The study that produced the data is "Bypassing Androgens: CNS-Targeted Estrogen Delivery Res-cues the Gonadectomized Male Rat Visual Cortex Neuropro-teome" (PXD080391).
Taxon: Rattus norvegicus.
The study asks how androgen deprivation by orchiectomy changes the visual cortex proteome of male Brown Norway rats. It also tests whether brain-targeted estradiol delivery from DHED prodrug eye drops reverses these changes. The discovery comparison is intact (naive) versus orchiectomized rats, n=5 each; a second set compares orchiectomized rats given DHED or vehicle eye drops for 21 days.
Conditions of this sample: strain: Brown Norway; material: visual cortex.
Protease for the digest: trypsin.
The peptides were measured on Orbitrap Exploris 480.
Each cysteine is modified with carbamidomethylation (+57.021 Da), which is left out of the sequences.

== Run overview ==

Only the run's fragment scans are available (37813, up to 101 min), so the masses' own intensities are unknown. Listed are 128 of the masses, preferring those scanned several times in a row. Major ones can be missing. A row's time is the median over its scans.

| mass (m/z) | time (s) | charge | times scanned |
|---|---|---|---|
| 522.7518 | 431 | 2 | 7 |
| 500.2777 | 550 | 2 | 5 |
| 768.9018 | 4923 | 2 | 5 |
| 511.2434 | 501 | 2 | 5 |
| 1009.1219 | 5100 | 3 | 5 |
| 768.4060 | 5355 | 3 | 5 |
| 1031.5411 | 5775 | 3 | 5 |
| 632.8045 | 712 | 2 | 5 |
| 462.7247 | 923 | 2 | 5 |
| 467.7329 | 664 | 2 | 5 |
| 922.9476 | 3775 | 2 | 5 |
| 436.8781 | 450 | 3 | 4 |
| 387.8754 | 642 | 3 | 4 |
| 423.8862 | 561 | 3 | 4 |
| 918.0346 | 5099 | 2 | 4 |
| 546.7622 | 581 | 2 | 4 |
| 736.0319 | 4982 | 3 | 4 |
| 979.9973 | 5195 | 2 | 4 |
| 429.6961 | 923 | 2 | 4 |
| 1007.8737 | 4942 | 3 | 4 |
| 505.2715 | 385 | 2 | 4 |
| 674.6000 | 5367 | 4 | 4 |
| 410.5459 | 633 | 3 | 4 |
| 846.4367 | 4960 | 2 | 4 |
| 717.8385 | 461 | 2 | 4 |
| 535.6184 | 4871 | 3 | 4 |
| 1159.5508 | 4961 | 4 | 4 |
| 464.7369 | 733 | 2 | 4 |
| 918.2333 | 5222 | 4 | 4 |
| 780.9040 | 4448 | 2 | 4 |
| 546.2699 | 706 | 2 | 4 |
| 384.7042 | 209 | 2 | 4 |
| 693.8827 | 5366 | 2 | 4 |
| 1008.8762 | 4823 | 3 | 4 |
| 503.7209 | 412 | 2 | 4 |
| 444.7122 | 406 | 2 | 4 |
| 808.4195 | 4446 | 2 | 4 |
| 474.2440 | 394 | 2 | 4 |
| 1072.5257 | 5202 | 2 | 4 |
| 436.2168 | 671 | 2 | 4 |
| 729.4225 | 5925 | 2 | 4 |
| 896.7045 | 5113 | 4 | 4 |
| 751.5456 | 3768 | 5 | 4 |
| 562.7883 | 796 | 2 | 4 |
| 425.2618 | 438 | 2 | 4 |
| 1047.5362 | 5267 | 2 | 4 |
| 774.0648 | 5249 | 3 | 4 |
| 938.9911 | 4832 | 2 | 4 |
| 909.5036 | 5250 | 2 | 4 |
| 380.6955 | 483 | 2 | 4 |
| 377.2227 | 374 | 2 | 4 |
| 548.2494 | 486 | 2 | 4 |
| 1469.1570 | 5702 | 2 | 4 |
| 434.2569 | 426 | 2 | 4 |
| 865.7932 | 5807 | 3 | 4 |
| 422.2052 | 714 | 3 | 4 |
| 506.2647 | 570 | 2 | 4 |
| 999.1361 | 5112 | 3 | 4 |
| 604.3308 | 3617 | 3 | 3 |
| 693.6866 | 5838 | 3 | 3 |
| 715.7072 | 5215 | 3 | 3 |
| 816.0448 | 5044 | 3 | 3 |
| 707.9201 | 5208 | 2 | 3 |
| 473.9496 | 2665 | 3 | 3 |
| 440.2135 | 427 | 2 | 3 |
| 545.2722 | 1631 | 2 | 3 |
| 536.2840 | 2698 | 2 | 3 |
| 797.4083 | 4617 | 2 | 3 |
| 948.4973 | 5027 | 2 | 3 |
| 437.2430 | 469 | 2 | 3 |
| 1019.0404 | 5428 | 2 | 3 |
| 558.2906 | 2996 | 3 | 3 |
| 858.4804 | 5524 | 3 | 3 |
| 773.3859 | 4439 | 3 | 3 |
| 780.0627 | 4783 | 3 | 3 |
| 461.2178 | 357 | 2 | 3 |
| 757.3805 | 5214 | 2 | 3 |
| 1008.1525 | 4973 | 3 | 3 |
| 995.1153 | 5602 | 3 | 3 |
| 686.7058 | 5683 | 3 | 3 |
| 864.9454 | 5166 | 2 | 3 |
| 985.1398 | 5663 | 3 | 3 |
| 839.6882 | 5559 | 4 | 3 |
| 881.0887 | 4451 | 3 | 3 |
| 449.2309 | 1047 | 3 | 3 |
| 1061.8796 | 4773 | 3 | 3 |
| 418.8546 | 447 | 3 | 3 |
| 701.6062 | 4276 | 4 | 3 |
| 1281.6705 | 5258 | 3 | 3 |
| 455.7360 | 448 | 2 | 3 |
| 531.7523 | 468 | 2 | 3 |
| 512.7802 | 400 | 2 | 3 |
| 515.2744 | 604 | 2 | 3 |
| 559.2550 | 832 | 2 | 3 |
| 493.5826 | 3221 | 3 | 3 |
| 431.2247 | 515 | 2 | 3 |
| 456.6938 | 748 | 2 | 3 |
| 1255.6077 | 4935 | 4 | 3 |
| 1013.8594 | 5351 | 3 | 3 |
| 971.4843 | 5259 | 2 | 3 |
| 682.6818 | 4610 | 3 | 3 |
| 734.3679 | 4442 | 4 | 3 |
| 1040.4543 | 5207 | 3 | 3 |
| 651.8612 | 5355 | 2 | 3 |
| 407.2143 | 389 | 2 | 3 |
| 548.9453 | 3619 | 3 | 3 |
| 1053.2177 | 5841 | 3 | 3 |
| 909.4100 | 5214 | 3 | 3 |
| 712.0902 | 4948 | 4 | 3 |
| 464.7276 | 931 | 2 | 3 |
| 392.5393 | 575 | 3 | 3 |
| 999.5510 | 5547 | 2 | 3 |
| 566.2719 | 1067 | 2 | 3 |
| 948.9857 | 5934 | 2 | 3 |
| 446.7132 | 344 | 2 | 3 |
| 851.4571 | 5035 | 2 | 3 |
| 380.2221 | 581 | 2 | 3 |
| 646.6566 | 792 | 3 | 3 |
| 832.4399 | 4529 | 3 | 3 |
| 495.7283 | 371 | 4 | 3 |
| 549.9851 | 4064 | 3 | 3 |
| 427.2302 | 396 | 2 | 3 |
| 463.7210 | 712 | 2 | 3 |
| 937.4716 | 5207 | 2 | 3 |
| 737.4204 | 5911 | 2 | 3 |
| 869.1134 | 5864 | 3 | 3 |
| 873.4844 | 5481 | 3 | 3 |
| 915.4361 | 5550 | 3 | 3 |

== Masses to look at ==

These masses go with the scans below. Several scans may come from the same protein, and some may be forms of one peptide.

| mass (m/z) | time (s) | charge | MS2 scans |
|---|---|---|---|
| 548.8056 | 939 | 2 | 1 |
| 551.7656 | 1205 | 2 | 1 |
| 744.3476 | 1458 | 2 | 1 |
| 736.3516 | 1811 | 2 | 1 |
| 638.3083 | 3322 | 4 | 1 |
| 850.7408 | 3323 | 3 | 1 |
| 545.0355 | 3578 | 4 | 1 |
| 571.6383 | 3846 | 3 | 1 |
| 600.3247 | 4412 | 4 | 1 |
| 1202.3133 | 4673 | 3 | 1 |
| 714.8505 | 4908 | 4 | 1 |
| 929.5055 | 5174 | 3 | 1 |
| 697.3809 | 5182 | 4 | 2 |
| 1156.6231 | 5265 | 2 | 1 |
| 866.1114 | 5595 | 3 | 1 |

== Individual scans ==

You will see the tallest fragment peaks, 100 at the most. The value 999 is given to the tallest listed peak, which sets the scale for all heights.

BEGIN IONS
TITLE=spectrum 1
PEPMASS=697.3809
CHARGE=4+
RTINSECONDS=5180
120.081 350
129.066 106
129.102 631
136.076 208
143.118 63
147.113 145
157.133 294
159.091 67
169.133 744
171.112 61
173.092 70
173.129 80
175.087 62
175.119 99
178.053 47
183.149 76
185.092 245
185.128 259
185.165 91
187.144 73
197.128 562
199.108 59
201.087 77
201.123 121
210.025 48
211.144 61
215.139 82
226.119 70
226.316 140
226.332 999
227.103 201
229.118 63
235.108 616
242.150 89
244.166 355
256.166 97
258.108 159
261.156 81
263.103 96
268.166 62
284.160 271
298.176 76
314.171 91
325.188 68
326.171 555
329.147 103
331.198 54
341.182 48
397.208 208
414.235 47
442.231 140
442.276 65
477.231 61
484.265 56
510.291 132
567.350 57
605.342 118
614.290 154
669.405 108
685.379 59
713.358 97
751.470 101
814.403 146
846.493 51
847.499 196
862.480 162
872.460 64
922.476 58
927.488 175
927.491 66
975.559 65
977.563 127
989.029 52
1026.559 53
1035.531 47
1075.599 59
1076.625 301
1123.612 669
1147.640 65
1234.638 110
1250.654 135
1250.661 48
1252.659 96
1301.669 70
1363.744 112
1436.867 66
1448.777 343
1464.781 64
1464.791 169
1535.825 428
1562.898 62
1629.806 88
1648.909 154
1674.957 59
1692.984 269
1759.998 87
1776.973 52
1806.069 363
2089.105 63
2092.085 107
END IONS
Ion assignments: 147.113 y1 | 261.156 y2 | 477.231 y4 | 614.290 y5 | 713.358 y6 | 814.403 y7 | 927.488 y8 | 1026.559 y9 | 1123.612 y10 | 1252.659 y11 | 1448.777 y13 | 263.103 b2 | 129.102 y1-18 | 1234.638 y11-18 | 442.231 b8-17^2 | 872.460 b16-17^2 | 235.108 a2 | 314.171 internal-EAI | 326.171 internal-PVE | 397.208 internal-PVEA | 510.291 internal-PVEAI | 120.081 Imm-F
Peptide call: DFPVEAIKLPEVPVEPVLTVHSENK - 0.99

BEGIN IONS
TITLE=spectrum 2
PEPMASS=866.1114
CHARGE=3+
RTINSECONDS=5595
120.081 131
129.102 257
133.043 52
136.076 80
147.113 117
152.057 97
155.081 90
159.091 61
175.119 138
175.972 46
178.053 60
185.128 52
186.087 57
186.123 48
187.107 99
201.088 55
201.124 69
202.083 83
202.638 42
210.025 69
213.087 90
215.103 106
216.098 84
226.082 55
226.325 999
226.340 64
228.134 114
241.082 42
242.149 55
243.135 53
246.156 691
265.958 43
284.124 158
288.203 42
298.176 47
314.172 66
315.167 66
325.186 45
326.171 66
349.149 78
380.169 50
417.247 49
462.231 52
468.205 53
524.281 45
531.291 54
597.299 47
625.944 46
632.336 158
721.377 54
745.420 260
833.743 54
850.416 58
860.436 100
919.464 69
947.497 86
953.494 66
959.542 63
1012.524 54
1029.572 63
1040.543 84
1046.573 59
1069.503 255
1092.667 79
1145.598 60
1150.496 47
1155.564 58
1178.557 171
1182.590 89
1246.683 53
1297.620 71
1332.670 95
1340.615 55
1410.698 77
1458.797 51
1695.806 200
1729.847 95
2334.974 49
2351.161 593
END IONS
Ion assignments: none
Peptide call: not identified
Some peaks fit a peptide that may have been co-isolated: LNEDMACSVAGITSDANVLTNELR [z=3] - 175.119 y1 | 228.134 b2 | 288.203 y2 | 417.247 y3 | 531.291 y4 | 632.336 y5 | 745.420 y6 | 1029.572 y9 | 1332.670 y12

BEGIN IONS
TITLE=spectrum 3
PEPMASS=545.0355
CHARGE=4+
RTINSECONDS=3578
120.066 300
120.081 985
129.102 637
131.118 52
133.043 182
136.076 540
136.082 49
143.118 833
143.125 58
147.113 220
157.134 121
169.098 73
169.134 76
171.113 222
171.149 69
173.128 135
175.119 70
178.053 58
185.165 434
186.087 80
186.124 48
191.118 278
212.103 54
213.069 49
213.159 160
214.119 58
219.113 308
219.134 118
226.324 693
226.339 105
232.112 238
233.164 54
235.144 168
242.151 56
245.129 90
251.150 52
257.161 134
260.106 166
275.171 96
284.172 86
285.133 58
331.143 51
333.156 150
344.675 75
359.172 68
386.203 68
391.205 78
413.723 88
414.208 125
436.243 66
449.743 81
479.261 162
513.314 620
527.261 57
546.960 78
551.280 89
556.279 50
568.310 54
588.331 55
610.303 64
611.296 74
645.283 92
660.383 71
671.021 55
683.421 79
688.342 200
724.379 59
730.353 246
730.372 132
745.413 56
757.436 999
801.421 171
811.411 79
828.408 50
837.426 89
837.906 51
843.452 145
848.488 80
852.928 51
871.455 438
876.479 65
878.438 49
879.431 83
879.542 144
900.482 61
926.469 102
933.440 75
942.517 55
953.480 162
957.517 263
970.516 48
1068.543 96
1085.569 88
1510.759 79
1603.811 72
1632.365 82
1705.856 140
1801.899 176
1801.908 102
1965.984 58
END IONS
Ion assignments: 147.113 y1 | 284.172 y2 | 745.413 y5 | 1603.811 y12 | 852.928 y13^2 | 1801.908 y14 | 213.159 b2 | 129.102 y1-18 | 185.165 a2 | 120.081 Imm-F | 133.043 Imm-C(cam) | 136.076 Imm-Y
Peptide call: IVYPTEKVNCLDKFWHK - 0.90

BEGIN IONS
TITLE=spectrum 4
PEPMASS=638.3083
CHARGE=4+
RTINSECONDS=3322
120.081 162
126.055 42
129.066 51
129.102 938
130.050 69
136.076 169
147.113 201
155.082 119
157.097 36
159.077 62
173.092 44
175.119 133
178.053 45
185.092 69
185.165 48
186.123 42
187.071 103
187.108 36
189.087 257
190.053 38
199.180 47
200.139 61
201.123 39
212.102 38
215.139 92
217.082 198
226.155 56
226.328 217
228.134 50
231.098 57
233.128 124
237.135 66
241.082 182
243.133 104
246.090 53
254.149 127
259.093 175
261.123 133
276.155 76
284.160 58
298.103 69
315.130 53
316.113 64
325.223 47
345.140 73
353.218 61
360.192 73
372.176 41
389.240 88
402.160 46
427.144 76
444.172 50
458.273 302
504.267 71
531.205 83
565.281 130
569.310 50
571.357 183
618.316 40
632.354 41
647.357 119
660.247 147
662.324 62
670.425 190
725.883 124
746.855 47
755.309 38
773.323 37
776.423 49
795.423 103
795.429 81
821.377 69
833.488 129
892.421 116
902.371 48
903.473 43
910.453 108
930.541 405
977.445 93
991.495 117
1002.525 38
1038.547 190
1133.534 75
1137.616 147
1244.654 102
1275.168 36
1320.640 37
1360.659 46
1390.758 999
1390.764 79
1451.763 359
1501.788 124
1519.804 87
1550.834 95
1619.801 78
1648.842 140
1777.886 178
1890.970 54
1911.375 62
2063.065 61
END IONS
Ion assignments: 147.113 y1 | 276.155 y2 | 389.240 y3 | 504.267 y4 | 795.423 y6 | 910.453 y7 | 1038.547 y8 | 1137.616 y9 | 569.310 y9^2 | 647.357 y11^2 | 1390.758 y12 | 1519.804 y13 | 1648.842 y14 | 1777.886 y15 | 1890.970 y16 | 217.082 b2 | 345.140 b3 | 402.160 b4 | 531.205 b5 | 660.247 b6 | 902.371 b8 | 129.102 y1-18 | 1501.788 y13-18 | 189.087 a2 | 254.149 internal-PGV | 298.103 internal-GEE-18 | 315.130 internal-EQG | 316.113 internal-GEE | 353.218 internal-PGVV | 372.176 internal-EEL | 444.172 internal-EQGE | 136.076 Imm-Y
Peptide call: SEQGEELEEEPGVVKDYKDLEK - 0.99
Probable co-eluting peptide: KMNLGVGAYRDDNGKPYVLPSVR [z=4] - 175.119 y1 | 458.273 y4 | 571.357 y5 | 670.425 y6 | 833.488 y7 | 930.541 y8 | 1320.640 b12 | 1619.801 b15 | 2063.065 y19

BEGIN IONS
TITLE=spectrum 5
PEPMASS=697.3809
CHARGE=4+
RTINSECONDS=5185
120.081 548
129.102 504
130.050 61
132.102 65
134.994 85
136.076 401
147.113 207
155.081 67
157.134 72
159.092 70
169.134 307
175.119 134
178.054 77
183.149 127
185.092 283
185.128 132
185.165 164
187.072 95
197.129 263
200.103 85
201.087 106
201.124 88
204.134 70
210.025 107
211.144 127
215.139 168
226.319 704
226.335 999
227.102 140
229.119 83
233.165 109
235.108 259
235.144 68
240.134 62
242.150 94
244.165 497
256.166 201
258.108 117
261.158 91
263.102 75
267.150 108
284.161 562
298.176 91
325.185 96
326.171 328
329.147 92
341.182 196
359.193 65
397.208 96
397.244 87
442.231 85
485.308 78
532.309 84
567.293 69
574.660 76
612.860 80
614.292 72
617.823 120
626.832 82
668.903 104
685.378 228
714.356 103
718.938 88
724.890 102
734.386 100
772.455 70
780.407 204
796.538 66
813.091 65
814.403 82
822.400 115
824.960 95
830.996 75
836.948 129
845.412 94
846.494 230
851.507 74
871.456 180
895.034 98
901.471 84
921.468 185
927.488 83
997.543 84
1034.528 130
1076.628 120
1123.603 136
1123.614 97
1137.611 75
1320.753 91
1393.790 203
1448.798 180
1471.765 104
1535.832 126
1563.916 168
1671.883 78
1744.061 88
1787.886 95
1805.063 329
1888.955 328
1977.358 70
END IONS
Same precursor as scan 1 and at about the same time. The peaks in common include scan 1's b2, y1, y2, y5, y7, y8, y10 and y13.
Ion assignments: 147.113 y1 | 261.158 y2 | 614.292 y5 | 814.403 y7 | 927.488 y8 | 1123.614 y10 | 626.832 y11^2 | 1448.798 y13 | 724.890 y13^2 | 263.102 b2 | 129.102 y1-18 | 617.823 y11-18^2 | 442.231 b8-17^2 | 235.108 a2 | 120.081 Imm-F
Peptide call: DFPVEAIKLPEVPVEPVLTVHSENK - 0.90

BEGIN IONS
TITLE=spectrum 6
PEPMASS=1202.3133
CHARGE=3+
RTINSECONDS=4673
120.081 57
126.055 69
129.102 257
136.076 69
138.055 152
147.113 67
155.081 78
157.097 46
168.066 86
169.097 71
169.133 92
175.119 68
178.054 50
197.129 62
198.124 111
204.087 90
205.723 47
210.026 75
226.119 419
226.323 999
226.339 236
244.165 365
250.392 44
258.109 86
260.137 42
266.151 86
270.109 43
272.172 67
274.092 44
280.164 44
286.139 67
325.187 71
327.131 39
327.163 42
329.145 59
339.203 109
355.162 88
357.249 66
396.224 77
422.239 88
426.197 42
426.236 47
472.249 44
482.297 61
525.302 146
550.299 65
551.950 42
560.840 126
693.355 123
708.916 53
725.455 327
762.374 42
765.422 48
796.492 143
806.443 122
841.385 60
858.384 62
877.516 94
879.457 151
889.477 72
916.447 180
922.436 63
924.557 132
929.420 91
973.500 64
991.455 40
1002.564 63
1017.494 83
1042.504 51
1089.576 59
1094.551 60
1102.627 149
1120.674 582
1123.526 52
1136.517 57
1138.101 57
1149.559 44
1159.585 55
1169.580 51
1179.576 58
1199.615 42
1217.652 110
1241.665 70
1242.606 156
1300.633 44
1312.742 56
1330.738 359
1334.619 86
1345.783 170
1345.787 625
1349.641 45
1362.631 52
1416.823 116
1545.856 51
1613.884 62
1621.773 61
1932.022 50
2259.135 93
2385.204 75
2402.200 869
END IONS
Ion assignments: none
Peptide call: not identified
Some peaks fit a peptide that may have been co-isolated: EAKPVPQEPQILPSVSTEQEAPQPVQAPASLLPK [z=3] - 147.113 y1 | 244.165 y2 | 357.249 y3 | 426.236 b4 | 525.302 b5 | 725.455 y7 | 796.492 y8 | 879.457 b8 | 924.557 y9 | 1120.674 y11 | 1217.652 b11 | 1330.738 b12 | 1345.783 y13 | 1416.823 y14 | 1545.856 y15 | 1613.884 b15

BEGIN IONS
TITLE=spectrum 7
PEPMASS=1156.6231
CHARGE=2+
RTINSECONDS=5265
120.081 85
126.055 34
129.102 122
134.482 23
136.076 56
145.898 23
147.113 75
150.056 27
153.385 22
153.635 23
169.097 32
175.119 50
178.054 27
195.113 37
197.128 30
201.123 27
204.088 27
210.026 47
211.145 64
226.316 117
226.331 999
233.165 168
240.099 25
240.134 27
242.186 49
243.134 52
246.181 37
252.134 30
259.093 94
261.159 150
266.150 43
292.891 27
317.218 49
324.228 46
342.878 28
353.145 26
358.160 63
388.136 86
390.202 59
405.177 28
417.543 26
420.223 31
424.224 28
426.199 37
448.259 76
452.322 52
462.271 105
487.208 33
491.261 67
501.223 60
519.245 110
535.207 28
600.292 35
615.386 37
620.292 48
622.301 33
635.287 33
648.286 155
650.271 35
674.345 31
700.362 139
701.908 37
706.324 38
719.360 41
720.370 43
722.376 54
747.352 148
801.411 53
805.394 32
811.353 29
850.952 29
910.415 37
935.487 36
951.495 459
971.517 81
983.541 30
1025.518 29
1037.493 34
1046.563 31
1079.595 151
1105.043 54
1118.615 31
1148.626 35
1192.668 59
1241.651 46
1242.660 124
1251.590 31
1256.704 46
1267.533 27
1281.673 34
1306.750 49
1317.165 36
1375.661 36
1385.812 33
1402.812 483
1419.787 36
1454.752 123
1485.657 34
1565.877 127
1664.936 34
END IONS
Ion assignments: 147.113 y1 | 246.181 y2 | 317.218 y3 | 448.259 y4 | 951.495 y9 | 1079.595 y10 | 1192.668 y11 | 1402.812 y13 | 701.908 y13^2 | 1565.877 y14 | 1664.936 y15 | 261.159 b2 | 390.202 b3 | 519.245 b4 | 648.286 b5 | 747.352 b6 | 910.415 b7 | 129.102 y1-18 | 1025.518 b18-17^2 | 233.165 a2 | 620.292 a5 | 719.360 a6 | 324.228 internal-PLL | 358.160 internal-EEV | 388.136 internal-EEE | 405.177 internal-PYGS | 452.322 internal-PLLK | 635.287 internal-PYGSVM | 120.081 Imm-F | 136.076 Imm-Y
Peptide call: FLEEEVYPLLKPYGSVMAVK - 0.90

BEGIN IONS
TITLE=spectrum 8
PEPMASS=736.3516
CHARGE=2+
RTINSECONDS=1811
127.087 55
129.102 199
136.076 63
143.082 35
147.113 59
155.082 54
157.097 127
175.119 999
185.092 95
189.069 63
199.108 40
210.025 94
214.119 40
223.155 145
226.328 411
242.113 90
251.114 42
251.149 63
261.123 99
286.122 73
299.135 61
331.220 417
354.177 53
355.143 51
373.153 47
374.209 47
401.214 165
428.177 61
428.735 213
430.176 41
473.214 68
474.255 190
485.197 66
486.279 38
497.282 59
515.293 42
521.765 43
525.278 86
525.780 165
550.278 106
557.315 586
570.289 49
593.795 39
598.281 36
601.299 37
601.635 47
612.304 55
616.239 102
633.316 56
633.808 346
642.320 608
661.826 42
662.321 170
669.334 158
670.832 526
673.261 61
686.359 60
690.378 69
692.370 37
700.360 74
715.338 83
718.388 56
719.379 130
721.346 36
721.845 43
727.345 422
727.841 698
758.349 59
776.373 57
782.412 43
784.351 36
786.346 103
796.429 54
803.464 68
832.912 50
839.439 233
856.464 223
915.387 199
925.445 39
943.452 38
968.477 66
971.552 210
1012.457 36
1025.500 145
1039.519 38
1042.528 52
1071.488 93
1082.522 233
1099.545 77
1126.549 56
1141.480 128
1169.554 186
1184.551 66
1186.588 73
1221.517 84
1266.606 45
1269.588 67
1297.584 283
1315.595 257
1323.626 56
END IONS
Ion assignments: 175.119 y1 | 331.220 y2 | 557.315 y4 | 686.359 y5 | 856.464 y7 | 428.735 y7^2 | 1042.528 y9 | 521.765 y9^2 | 1099.545 y10 | 550.278 y10^2 | 1186.588 y11 | 593.795 y11^2 | 642.320 y12^2 | 670.832 y13^2 | 189.069 b2 | 286.122 b3 | 373.153 b4 | 430.176 b5 | 616.239 b7 | 673.261 b8 | 786.346 b9 | 915.387 b10 | 1141.480 b12 | 1297.584 b13 | 669.334 y5-17 | 782.412 y6-17 | 839.439 y7-17 | 968.477 y8-17 | 1025.500 y9-17 | 1082.522 y10-17 | 1169.554 y11-17 | 1266.606 y12-17 | 633.316 y12-18^2 | 633.808 y12-17^2 | 1323.626 y13-17 | 661.826 y13-18^2 | 662.321 y13-17^2 | 355.143 b4-18 | 758.349 a9 | 1269.588 a13 | 727.345 parent-18^2 | 727.841 parent-17^2 | 127.087 internal-GP-28 | 155.082 internal-GP | 157.097 internal-PS-28 | 185.092 internal-PS | 242.113 internal-GPS | 299.135 internal-GPSG | 428.177 internal-PSGGE | 485.197 internal-PSGGEG
Peptide call: MGPSGGEGIEPERR - 0.99

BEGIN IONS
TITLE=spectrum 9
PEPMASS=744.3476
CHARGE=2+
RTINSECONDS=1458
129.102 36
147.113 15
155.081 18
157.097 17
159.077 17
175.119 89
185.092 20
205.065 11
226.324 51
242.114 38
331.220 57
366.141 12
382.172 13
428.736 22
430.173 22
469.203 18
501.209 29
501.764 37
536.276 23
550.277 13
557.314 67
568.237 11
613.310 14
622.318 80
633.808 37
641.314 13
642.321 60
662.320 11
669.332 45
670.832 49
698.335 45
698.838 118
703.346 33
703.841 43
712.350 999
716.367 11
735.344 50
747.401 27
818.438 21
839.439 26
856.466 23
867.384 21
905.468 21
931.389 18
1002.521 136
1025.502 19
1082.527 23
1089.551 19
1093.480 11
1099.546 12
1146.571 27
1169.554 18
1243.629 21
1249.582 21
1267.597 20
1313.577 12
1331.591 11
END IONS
Relative to scan 8, this peptide measures about 15.99 Da heavier. Shared peaks include scan 8's y2, y4, y7, y7^2, y10, y10^2, y12^2 and y13^2. Shifted by that mass: scan 8's b2 to 205.065, b10 to 931.389, b13 to 1313.577.
Ion assignments: 175.119 y1 | 331.220 y2 | 557.314 y4 | 856.466 y7 | 428.736 y7^2 | 1099.546 y10 | 550.277 y10^2 | 642.321 y12^2 | 670.832 y13^2 | 205.065 b2 | 931.389 b10 | 1313.577 b13 | 669.332 y5-17 | 839.439 y7-17 | 1025.502 y9-17 | 1082.527 y10-17 | 1169.554 y11-17 | 633.808 y12-17^2 | 662.320 y13-17^2 | 382.172 b5-64 | 568.237 b7-64 | 867.384 b10-64 | 1093.480 b12-64 | 1249.582 b13-64 | 712.350 parent-64^2 | 735.344 parent-18^2 | 242.114 internal-GPS
Peptide call: M(ox)GPSGGEGIEPERR - 0.99
Probable co-eluting peptide: TGSPGSPSAGGVQSTAK [z=2] - 147.113 y1 | 159.077 b2 | 747.401 y8 | 818.438 y9 | 905.468 y10 | 1002.521 y11 | 1089.551 y12 | 1146.571 y13 | 1243.629 y14

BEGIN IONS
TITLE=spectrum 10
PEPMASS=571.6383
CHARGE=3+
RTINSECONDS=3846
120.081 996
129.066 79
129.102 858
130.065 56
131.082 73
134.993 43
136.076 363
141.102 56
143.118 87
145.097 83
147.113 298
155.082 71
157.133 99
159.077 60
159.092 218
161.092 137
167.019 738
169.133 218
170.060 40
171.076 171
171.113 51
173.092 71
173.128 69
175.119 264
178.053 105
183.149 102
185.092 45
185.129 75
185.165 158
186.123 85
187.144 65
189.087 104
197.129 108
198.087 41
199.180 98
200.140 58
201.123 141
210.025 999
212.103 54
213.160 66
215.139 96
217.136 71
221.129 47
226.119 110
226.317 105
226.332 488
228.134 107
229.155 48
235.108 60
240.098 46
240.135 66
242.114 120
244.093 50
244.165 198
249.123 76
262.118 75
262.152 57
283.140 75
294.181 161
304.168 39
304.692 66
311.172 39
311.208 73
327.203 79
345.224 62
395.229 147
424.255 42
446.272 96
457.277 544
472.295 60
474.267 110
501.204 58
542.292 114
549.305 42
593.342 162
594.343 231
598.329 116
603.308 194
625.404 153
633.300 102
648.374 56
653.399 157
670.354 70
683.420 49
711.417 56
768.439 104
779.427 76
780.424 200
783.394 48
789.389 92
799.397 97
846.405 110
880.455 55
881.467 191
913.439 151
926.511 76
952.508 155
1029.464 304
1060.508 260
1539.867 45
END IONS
Ion assignments: 147.113 y1 | 294.181 y2 | 395.229 y3 | 542.292 y4 | 670.354 y5 | 799.397 y6 | 913.439 y7 | 1060.508 y8 | 457.277 b4 | 653.399 b6 | 327.203 b6^2 | 129.102 y1-18 | 625.404 a6 | 311.172 internal-NPV | 424.255 internal-LNPV | 120.081 Imm-F
Peptide call: KTLNPVFNEQFTFK - 0.99

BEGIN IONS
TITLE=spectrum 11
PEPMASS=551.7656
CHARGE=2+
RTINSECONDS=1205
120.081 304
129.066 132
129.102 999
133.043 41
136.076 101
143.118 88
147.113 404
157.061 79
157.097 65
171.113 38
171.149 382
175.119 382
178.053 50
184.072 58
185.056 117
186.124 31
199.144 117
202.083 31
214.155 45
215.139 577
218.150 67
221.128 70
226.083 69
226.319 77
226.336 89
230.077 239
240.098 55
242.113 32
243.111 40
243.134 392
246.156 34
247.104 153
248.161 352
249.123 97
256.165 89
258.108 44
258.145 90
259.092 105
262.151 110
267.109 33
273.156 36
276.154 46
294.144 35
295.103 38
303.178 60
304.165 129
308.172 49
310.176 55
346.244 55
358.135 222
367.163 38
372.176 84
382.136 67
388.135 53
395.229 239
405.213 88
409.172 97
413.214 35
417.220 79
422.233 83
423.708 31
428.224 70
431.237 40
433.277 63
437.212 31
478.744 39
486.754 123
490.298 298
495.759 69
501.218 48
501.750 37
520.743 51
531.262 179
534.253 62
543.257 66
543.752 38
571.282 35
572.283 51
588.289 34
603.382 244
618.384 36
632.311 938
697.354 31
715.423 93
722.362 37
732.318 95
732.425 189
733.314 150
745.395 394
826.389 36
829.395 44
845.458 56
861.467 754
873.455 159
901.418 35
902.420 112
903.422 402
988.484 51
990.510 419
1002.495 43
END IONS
Ion assignments: 175.119 y1 | 246.156 y2 | 303.178 y3 | 431.237 y4 | 423.708 y8^2 | 903.422 y9 | 543.257 b6 | 240.098 b3-17
Peptide call: AQGTQGEQGAR - 0.90
Probable co-eluting peptide: VVGICGTHEK [z=2] - 147.113 y1 | 199.144 b2 | 256.165 b3 | 276.154 y2 | 413.214 y3 | 571.282 y5 | 901.418 y8

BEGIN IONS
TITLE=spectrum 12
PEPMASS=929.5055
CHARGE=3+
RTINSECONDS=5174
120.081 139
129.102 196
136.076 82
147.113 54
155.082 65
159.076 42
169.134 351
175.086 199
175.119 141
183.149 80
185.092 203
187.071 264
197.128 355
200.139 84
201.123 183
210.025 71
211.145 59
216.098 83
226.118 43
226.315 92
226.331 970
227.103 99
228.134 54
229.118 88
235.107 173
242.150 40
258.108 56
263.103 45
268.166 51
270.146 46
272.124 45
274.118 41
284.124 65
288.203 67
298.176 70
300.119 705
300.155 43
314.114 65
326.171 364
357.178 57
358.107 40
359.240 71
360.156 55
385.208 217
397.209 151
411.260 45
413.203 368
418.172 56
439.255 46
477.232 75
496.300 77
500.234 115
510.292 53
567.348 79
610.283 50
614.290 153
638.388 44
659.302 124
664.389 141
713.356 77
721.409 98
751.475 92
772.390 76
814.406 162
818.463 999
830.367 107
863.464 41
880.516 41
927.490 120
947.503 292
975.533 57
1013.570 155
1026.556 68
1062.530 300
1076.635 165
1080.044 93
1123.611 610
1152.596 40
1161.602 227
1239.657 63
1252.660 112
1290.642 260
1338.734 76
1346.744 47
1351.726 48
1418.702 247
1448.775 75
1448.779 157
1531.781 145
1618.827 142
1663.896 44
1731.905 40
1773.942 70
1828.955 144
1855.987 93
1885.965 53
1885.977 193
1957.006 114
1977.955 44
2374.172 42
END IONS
Same neutral mass as scan 1, at another charge and at about the same time. The peaks in common include scan 1's y5, y6, y7, y8, y9, y10, y11 and y13.
Ion assignments: 147.113 y1 | 477.232 y4 | 614.290 y5 | 713.356 y6 | 357.178 y6^2 | 814.406 y7 | 927.490 y8 | 1026.556 y9 | 1123.611 y10 | 1252.660 y11 | 1351.726 y12 | 1448.775 y13 | 1773.942 y16 | 263.103 b2 | 360.156 b3 | 659.302 b6 | 772.390 b7 | 1013.570 b9 | 1239.657 b11 | 1338.734 b12 | 1663.896 b15 | 129.102 y1-18 | 235.107 a2 | 120.081 Imm-F
Peptide call: DFPVEAIKLPEVPVEPVLTVHSENK - 0.99

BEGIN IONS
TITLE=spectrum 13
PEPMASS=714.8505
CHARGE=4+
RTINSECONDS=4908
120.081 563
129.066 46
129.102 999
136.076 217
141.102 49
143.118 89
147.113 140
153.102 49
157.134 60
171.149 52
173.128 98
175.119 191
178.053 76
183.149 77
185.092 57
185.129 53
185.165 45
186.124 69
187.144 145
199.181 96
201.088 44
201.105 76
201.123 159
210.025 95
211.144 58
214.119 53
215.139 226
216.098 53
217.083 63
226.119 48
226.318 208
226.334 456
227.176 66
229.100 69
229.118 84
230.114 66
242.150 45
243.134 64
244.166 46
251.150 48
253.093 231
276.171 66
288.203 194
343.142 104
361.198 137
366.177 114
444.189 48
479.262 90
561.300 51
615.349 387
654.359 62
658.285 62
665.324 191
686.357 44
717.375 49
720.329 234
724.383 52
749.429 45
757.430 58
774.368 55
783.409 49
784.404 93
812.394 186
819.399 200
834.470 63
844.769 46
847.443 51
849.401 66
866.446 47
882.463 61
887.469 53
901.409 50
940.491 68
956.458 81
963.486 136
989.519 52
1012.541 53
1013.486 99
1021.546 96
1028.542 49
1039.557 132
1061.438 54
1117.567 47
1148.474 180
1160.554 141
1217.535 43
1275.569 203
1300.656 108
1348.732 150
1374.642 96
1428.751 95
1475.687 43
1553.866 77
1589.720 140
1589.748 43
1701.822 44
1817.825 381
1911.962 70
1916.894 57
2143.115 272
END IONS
Ion assignments: 175.119 y1 | 361.198 y2 | 720.329 y5 | 819.399 y6 | 956.458 y7 | 1013.486 y8 | 1160.554 y9 | 1275.569 y10 | 1374.642 y11 | 1475.687 y12 | 1589.748 y13 | 1817.825 y15 | 1916.894 y16 | 774.368 y19^3 | 253.093 b2 | 366.177 b3 | 479.262 b4 | 665.324 b6 | 812.394 b7 | 940.491 b8 | 1039.557 b9 | 1021.546 b9-18 | 784.404 a7 | 343.142 internal-PMN | 444.189 internal-PMNT | 658.285 internal-PMNTVD | 120.081 Imm-F
Peptide call: HDIIGEFKVPMNTVDFGHVTEEWR - 0.99

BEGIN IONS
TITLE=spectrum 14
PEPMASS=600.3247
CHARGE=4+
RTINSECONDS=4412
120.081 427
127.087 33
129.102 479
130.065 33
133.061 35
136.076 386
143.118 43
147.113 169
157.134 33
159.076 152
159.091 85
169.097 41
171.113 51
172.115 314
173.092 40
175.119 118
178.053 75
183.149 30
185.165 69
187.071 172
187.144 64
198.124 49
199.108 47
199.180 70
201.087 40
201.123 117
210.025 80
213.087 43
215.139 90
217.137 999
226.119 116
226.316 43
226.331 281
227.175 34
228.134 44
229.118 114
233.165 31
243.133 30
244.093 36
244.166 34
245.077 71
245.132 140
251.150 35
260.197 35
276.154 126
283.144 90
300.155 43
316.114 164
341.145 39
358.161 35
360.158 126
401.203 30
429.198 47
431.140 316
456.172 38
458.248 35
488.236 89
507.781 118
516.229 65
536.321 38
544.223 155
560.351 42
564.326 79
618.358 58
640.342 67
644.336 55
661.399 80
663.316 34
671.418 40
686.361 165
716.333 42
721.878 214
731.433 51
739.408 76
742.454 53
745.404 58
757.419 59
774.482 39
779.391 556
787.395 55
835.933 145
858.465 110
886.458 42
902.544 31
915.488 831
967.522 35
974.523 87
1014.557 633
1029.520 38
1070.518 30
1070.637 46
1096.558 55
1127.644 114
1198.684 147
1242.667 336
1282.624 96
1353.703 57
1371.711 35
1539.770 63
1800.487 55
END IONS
Ion assignments: 175.119 y1 | 560.351 y5 | 661.399 y6 | 774.482 y7 | 902.544 y8 | 1070.637 y10 | 1198.684 y11 | 187.071 b2 | 300.155 b3 | 159.076 a2 | 120.081 Imm-F
Peptide call: ADLPTLGFTHFQPAQLTTVGKR - 0.90
Probable co-eluting peptide: MLDAEDIVGTLRPDEK [z=3] - 147.113 y1 | 245.132 b2 | 276.154 y2 | 360.158 b3 | 488.236 y4 | 644.336 y5 | 757.419 y6 | 858.465 y7 | 915.488 y8 | 1014.557 y9 | 1127.644 y10 | 1242.667 y11 | 1371.711 y12

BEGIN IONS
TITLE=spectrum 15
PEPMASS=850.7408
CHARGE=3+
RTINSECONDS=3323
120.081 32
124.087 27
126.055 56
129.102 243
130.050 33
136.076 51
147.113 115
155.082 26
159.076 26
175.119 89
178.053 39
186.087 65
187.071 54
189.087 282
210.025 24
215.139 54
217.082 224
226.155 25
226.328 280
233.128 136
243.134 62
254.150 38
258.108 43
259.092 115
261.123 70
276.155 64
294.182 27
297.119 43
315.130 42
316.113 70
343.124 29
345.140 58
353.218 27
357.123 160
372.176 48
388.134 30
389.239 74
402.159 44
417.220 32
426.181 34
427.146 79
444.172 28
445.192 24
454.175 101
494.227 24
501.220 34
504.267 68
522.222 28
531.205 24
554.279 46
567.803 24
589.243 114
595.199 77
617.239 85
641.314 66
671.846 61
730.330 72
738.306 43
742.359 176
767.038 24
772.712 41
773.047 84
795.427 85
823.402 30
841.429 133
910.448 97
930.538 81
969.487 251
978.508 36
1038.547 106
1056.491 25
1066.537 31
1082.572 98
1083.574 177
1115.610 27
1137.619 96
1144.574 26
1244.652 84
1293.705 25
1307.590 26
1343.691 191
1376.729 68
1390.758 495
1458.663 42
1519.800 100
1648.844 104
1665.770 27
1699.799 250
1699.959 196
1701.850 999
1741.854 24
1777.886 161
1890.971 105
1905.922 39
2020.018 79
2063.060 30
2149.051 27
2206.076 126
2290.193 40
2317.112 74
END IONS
The same neutral mass as scan 4, in a different charge state and at about the same time. The peaks in common include scan 4's y7, y8, y9, y12, y13, y14, y15 and y16.
Ion assignments: 147.113 y1 | 276.155 y2 | 389.239 y3 | 504.267 y4 | 795.427 y6 | 910.448 y7 | 1038.547 y8 | 1137.619 y9 | 1293.705 y11 | 1390.758 y12 | 1519.800 y13 | 1648.844 y14 | 1777.886 y15 | 1890.971 y16 | 2020.018 y17 | 2149.051 y18 | 2206.076 y19 | 217.082 b2 | 345.140 b3 | 402.159 b4 | 531.205 b5 | 129.102 y1-18 | 2317.112 y20-17 | 189.087 a2 | 254.150 internal-PGV | 297.119 internal-EQG-18 | 315.130 internal-EQG | 316.113 internal-GEE | 353.218 internal-PGVV | 372.176 internal-EEL | 388.134 internal-EEE | 444.172 internal-EQGE | 501.220 internal-EELE | 522.222 internal-DYKD | 136.076 Imm-Y
Peptide call: SEQGEELEEEPGVVKDYKDLEK - 0.99

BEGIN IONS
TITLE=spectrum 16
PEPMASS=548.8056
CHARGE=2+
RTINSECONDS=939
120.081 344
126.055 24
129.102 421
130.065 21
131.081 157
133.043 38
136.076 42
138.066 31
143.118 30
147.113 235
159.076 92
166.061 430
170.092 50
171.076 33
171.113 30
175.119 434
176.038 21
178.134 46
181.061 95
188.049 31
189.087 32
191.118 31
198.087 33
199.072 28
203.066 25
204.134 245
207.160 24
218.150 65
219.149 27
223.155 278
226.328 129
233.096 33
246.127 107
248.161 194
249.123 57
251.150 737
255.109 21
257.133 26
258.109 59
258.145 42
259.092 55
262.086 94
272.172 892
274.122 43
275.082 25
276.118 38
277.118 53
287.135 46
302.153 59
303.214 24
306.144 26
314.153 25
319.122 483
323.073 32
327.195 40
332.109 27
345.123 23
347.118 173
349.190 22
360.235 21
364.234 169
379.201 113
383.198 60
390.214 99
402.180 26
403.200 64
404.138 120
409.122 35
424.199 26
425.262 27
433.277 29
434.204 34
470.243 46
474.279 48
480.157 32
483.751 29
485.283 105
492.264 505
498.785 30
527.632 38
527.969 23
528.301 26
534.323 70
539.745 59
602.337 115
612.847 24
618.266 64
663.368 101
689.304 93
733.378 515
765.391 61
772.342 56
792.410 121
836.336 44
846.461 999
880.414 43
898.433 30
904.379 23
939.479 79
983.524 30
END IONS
Ion assignments: 175.119 y1 | 303.214 y2 | 360.235 y3 | 474.279 y4 | 602.337 y5 | 733.378 y6 | 846.461 y7 | 983.524 y8 | 492.264 y8^2 | 251.150 b2 | 364.234 b3 | 483.751 y8-17^2 | 223.155 a2
Peptide call: IHLMQNGKR - 0.99
Probable co-eluting peptide: SAFEETGKTK [z=2] - 147.113 y1 | 159.076 b2 | 248.161 y2 | 306.144 b3 | 433.277 y4 | 534.323 y5 | 663.368 y6 | 792.410 y7 | 939.479 y8

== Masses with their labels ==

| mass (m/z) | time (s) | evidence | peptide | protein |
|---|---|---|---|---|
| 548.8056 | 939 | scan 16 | IHLMQNGKR | Syt1 (or a close relative) |
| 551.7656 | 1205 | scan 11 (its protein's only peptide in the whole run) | AQGTQGEQGAR | Erich6 (rests on one peptide) |
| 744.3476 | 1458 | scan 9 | M(ox)GPSGGEGIEPERR | Lasp1 |
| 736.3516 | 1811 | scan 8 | MGPSGGEGIEPERR | Lasp1 |
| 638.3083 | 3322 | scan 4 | SEQGEELEEEPGVVKDYKDLEK | Mtres1 |
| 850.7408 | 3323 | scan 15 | SEQGEELEEEPGVVKDYKDLEK | Mtres1 |
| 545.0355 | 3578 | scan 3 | IVYPTEKVNCLDKFWHK | Lasp1 |
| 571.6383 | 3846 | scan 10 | KTLNPVFNEQFTFK | Syt1 |
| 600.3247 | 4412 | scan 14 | ADLPTLGFTHFQPAQLTTVGKR | Adsl |
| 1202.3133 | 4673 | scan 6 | unlabelled | - |
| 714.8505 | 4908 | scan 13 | HDIIGEFKVPMNTVDFGHVTEEWR | Syt1 |
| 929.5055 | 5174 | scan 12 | DFPVEAIKLPEVPVEPVLTVHSENK | Pnn |
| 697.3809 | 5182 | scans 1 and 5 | DFPVEAIKLPEVPVEPVLTVHSENK | Pnn |
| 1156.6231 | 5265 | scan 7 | FLEEEVYPLLKPYGSVMAVK | Adsl |
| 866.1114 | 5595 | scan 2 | unlabelled | - |

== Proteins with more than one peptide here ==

- Scans 3, 8 and 9: 2 peptides of LIM and SH3 domain protein 1 (Lasp1, Q99MZ8). These scans cover residues 11-27 and 131-144 of its 263 residues.
- Scans 7 and 14: 2 peptides of Adenylosuccinate lyase (Adsl, A6HSY1). These scans cover residues 150-171 and 460-479 of its 484 residues.
- Scans 10, 13 and 16: 3 peptides of Synaptotagmin-1 (Syt1, P21707). These scans cover residues 200-213, 237-260 and 314-322 of its 421 residues. 1 of the peptides could also come from a close relative.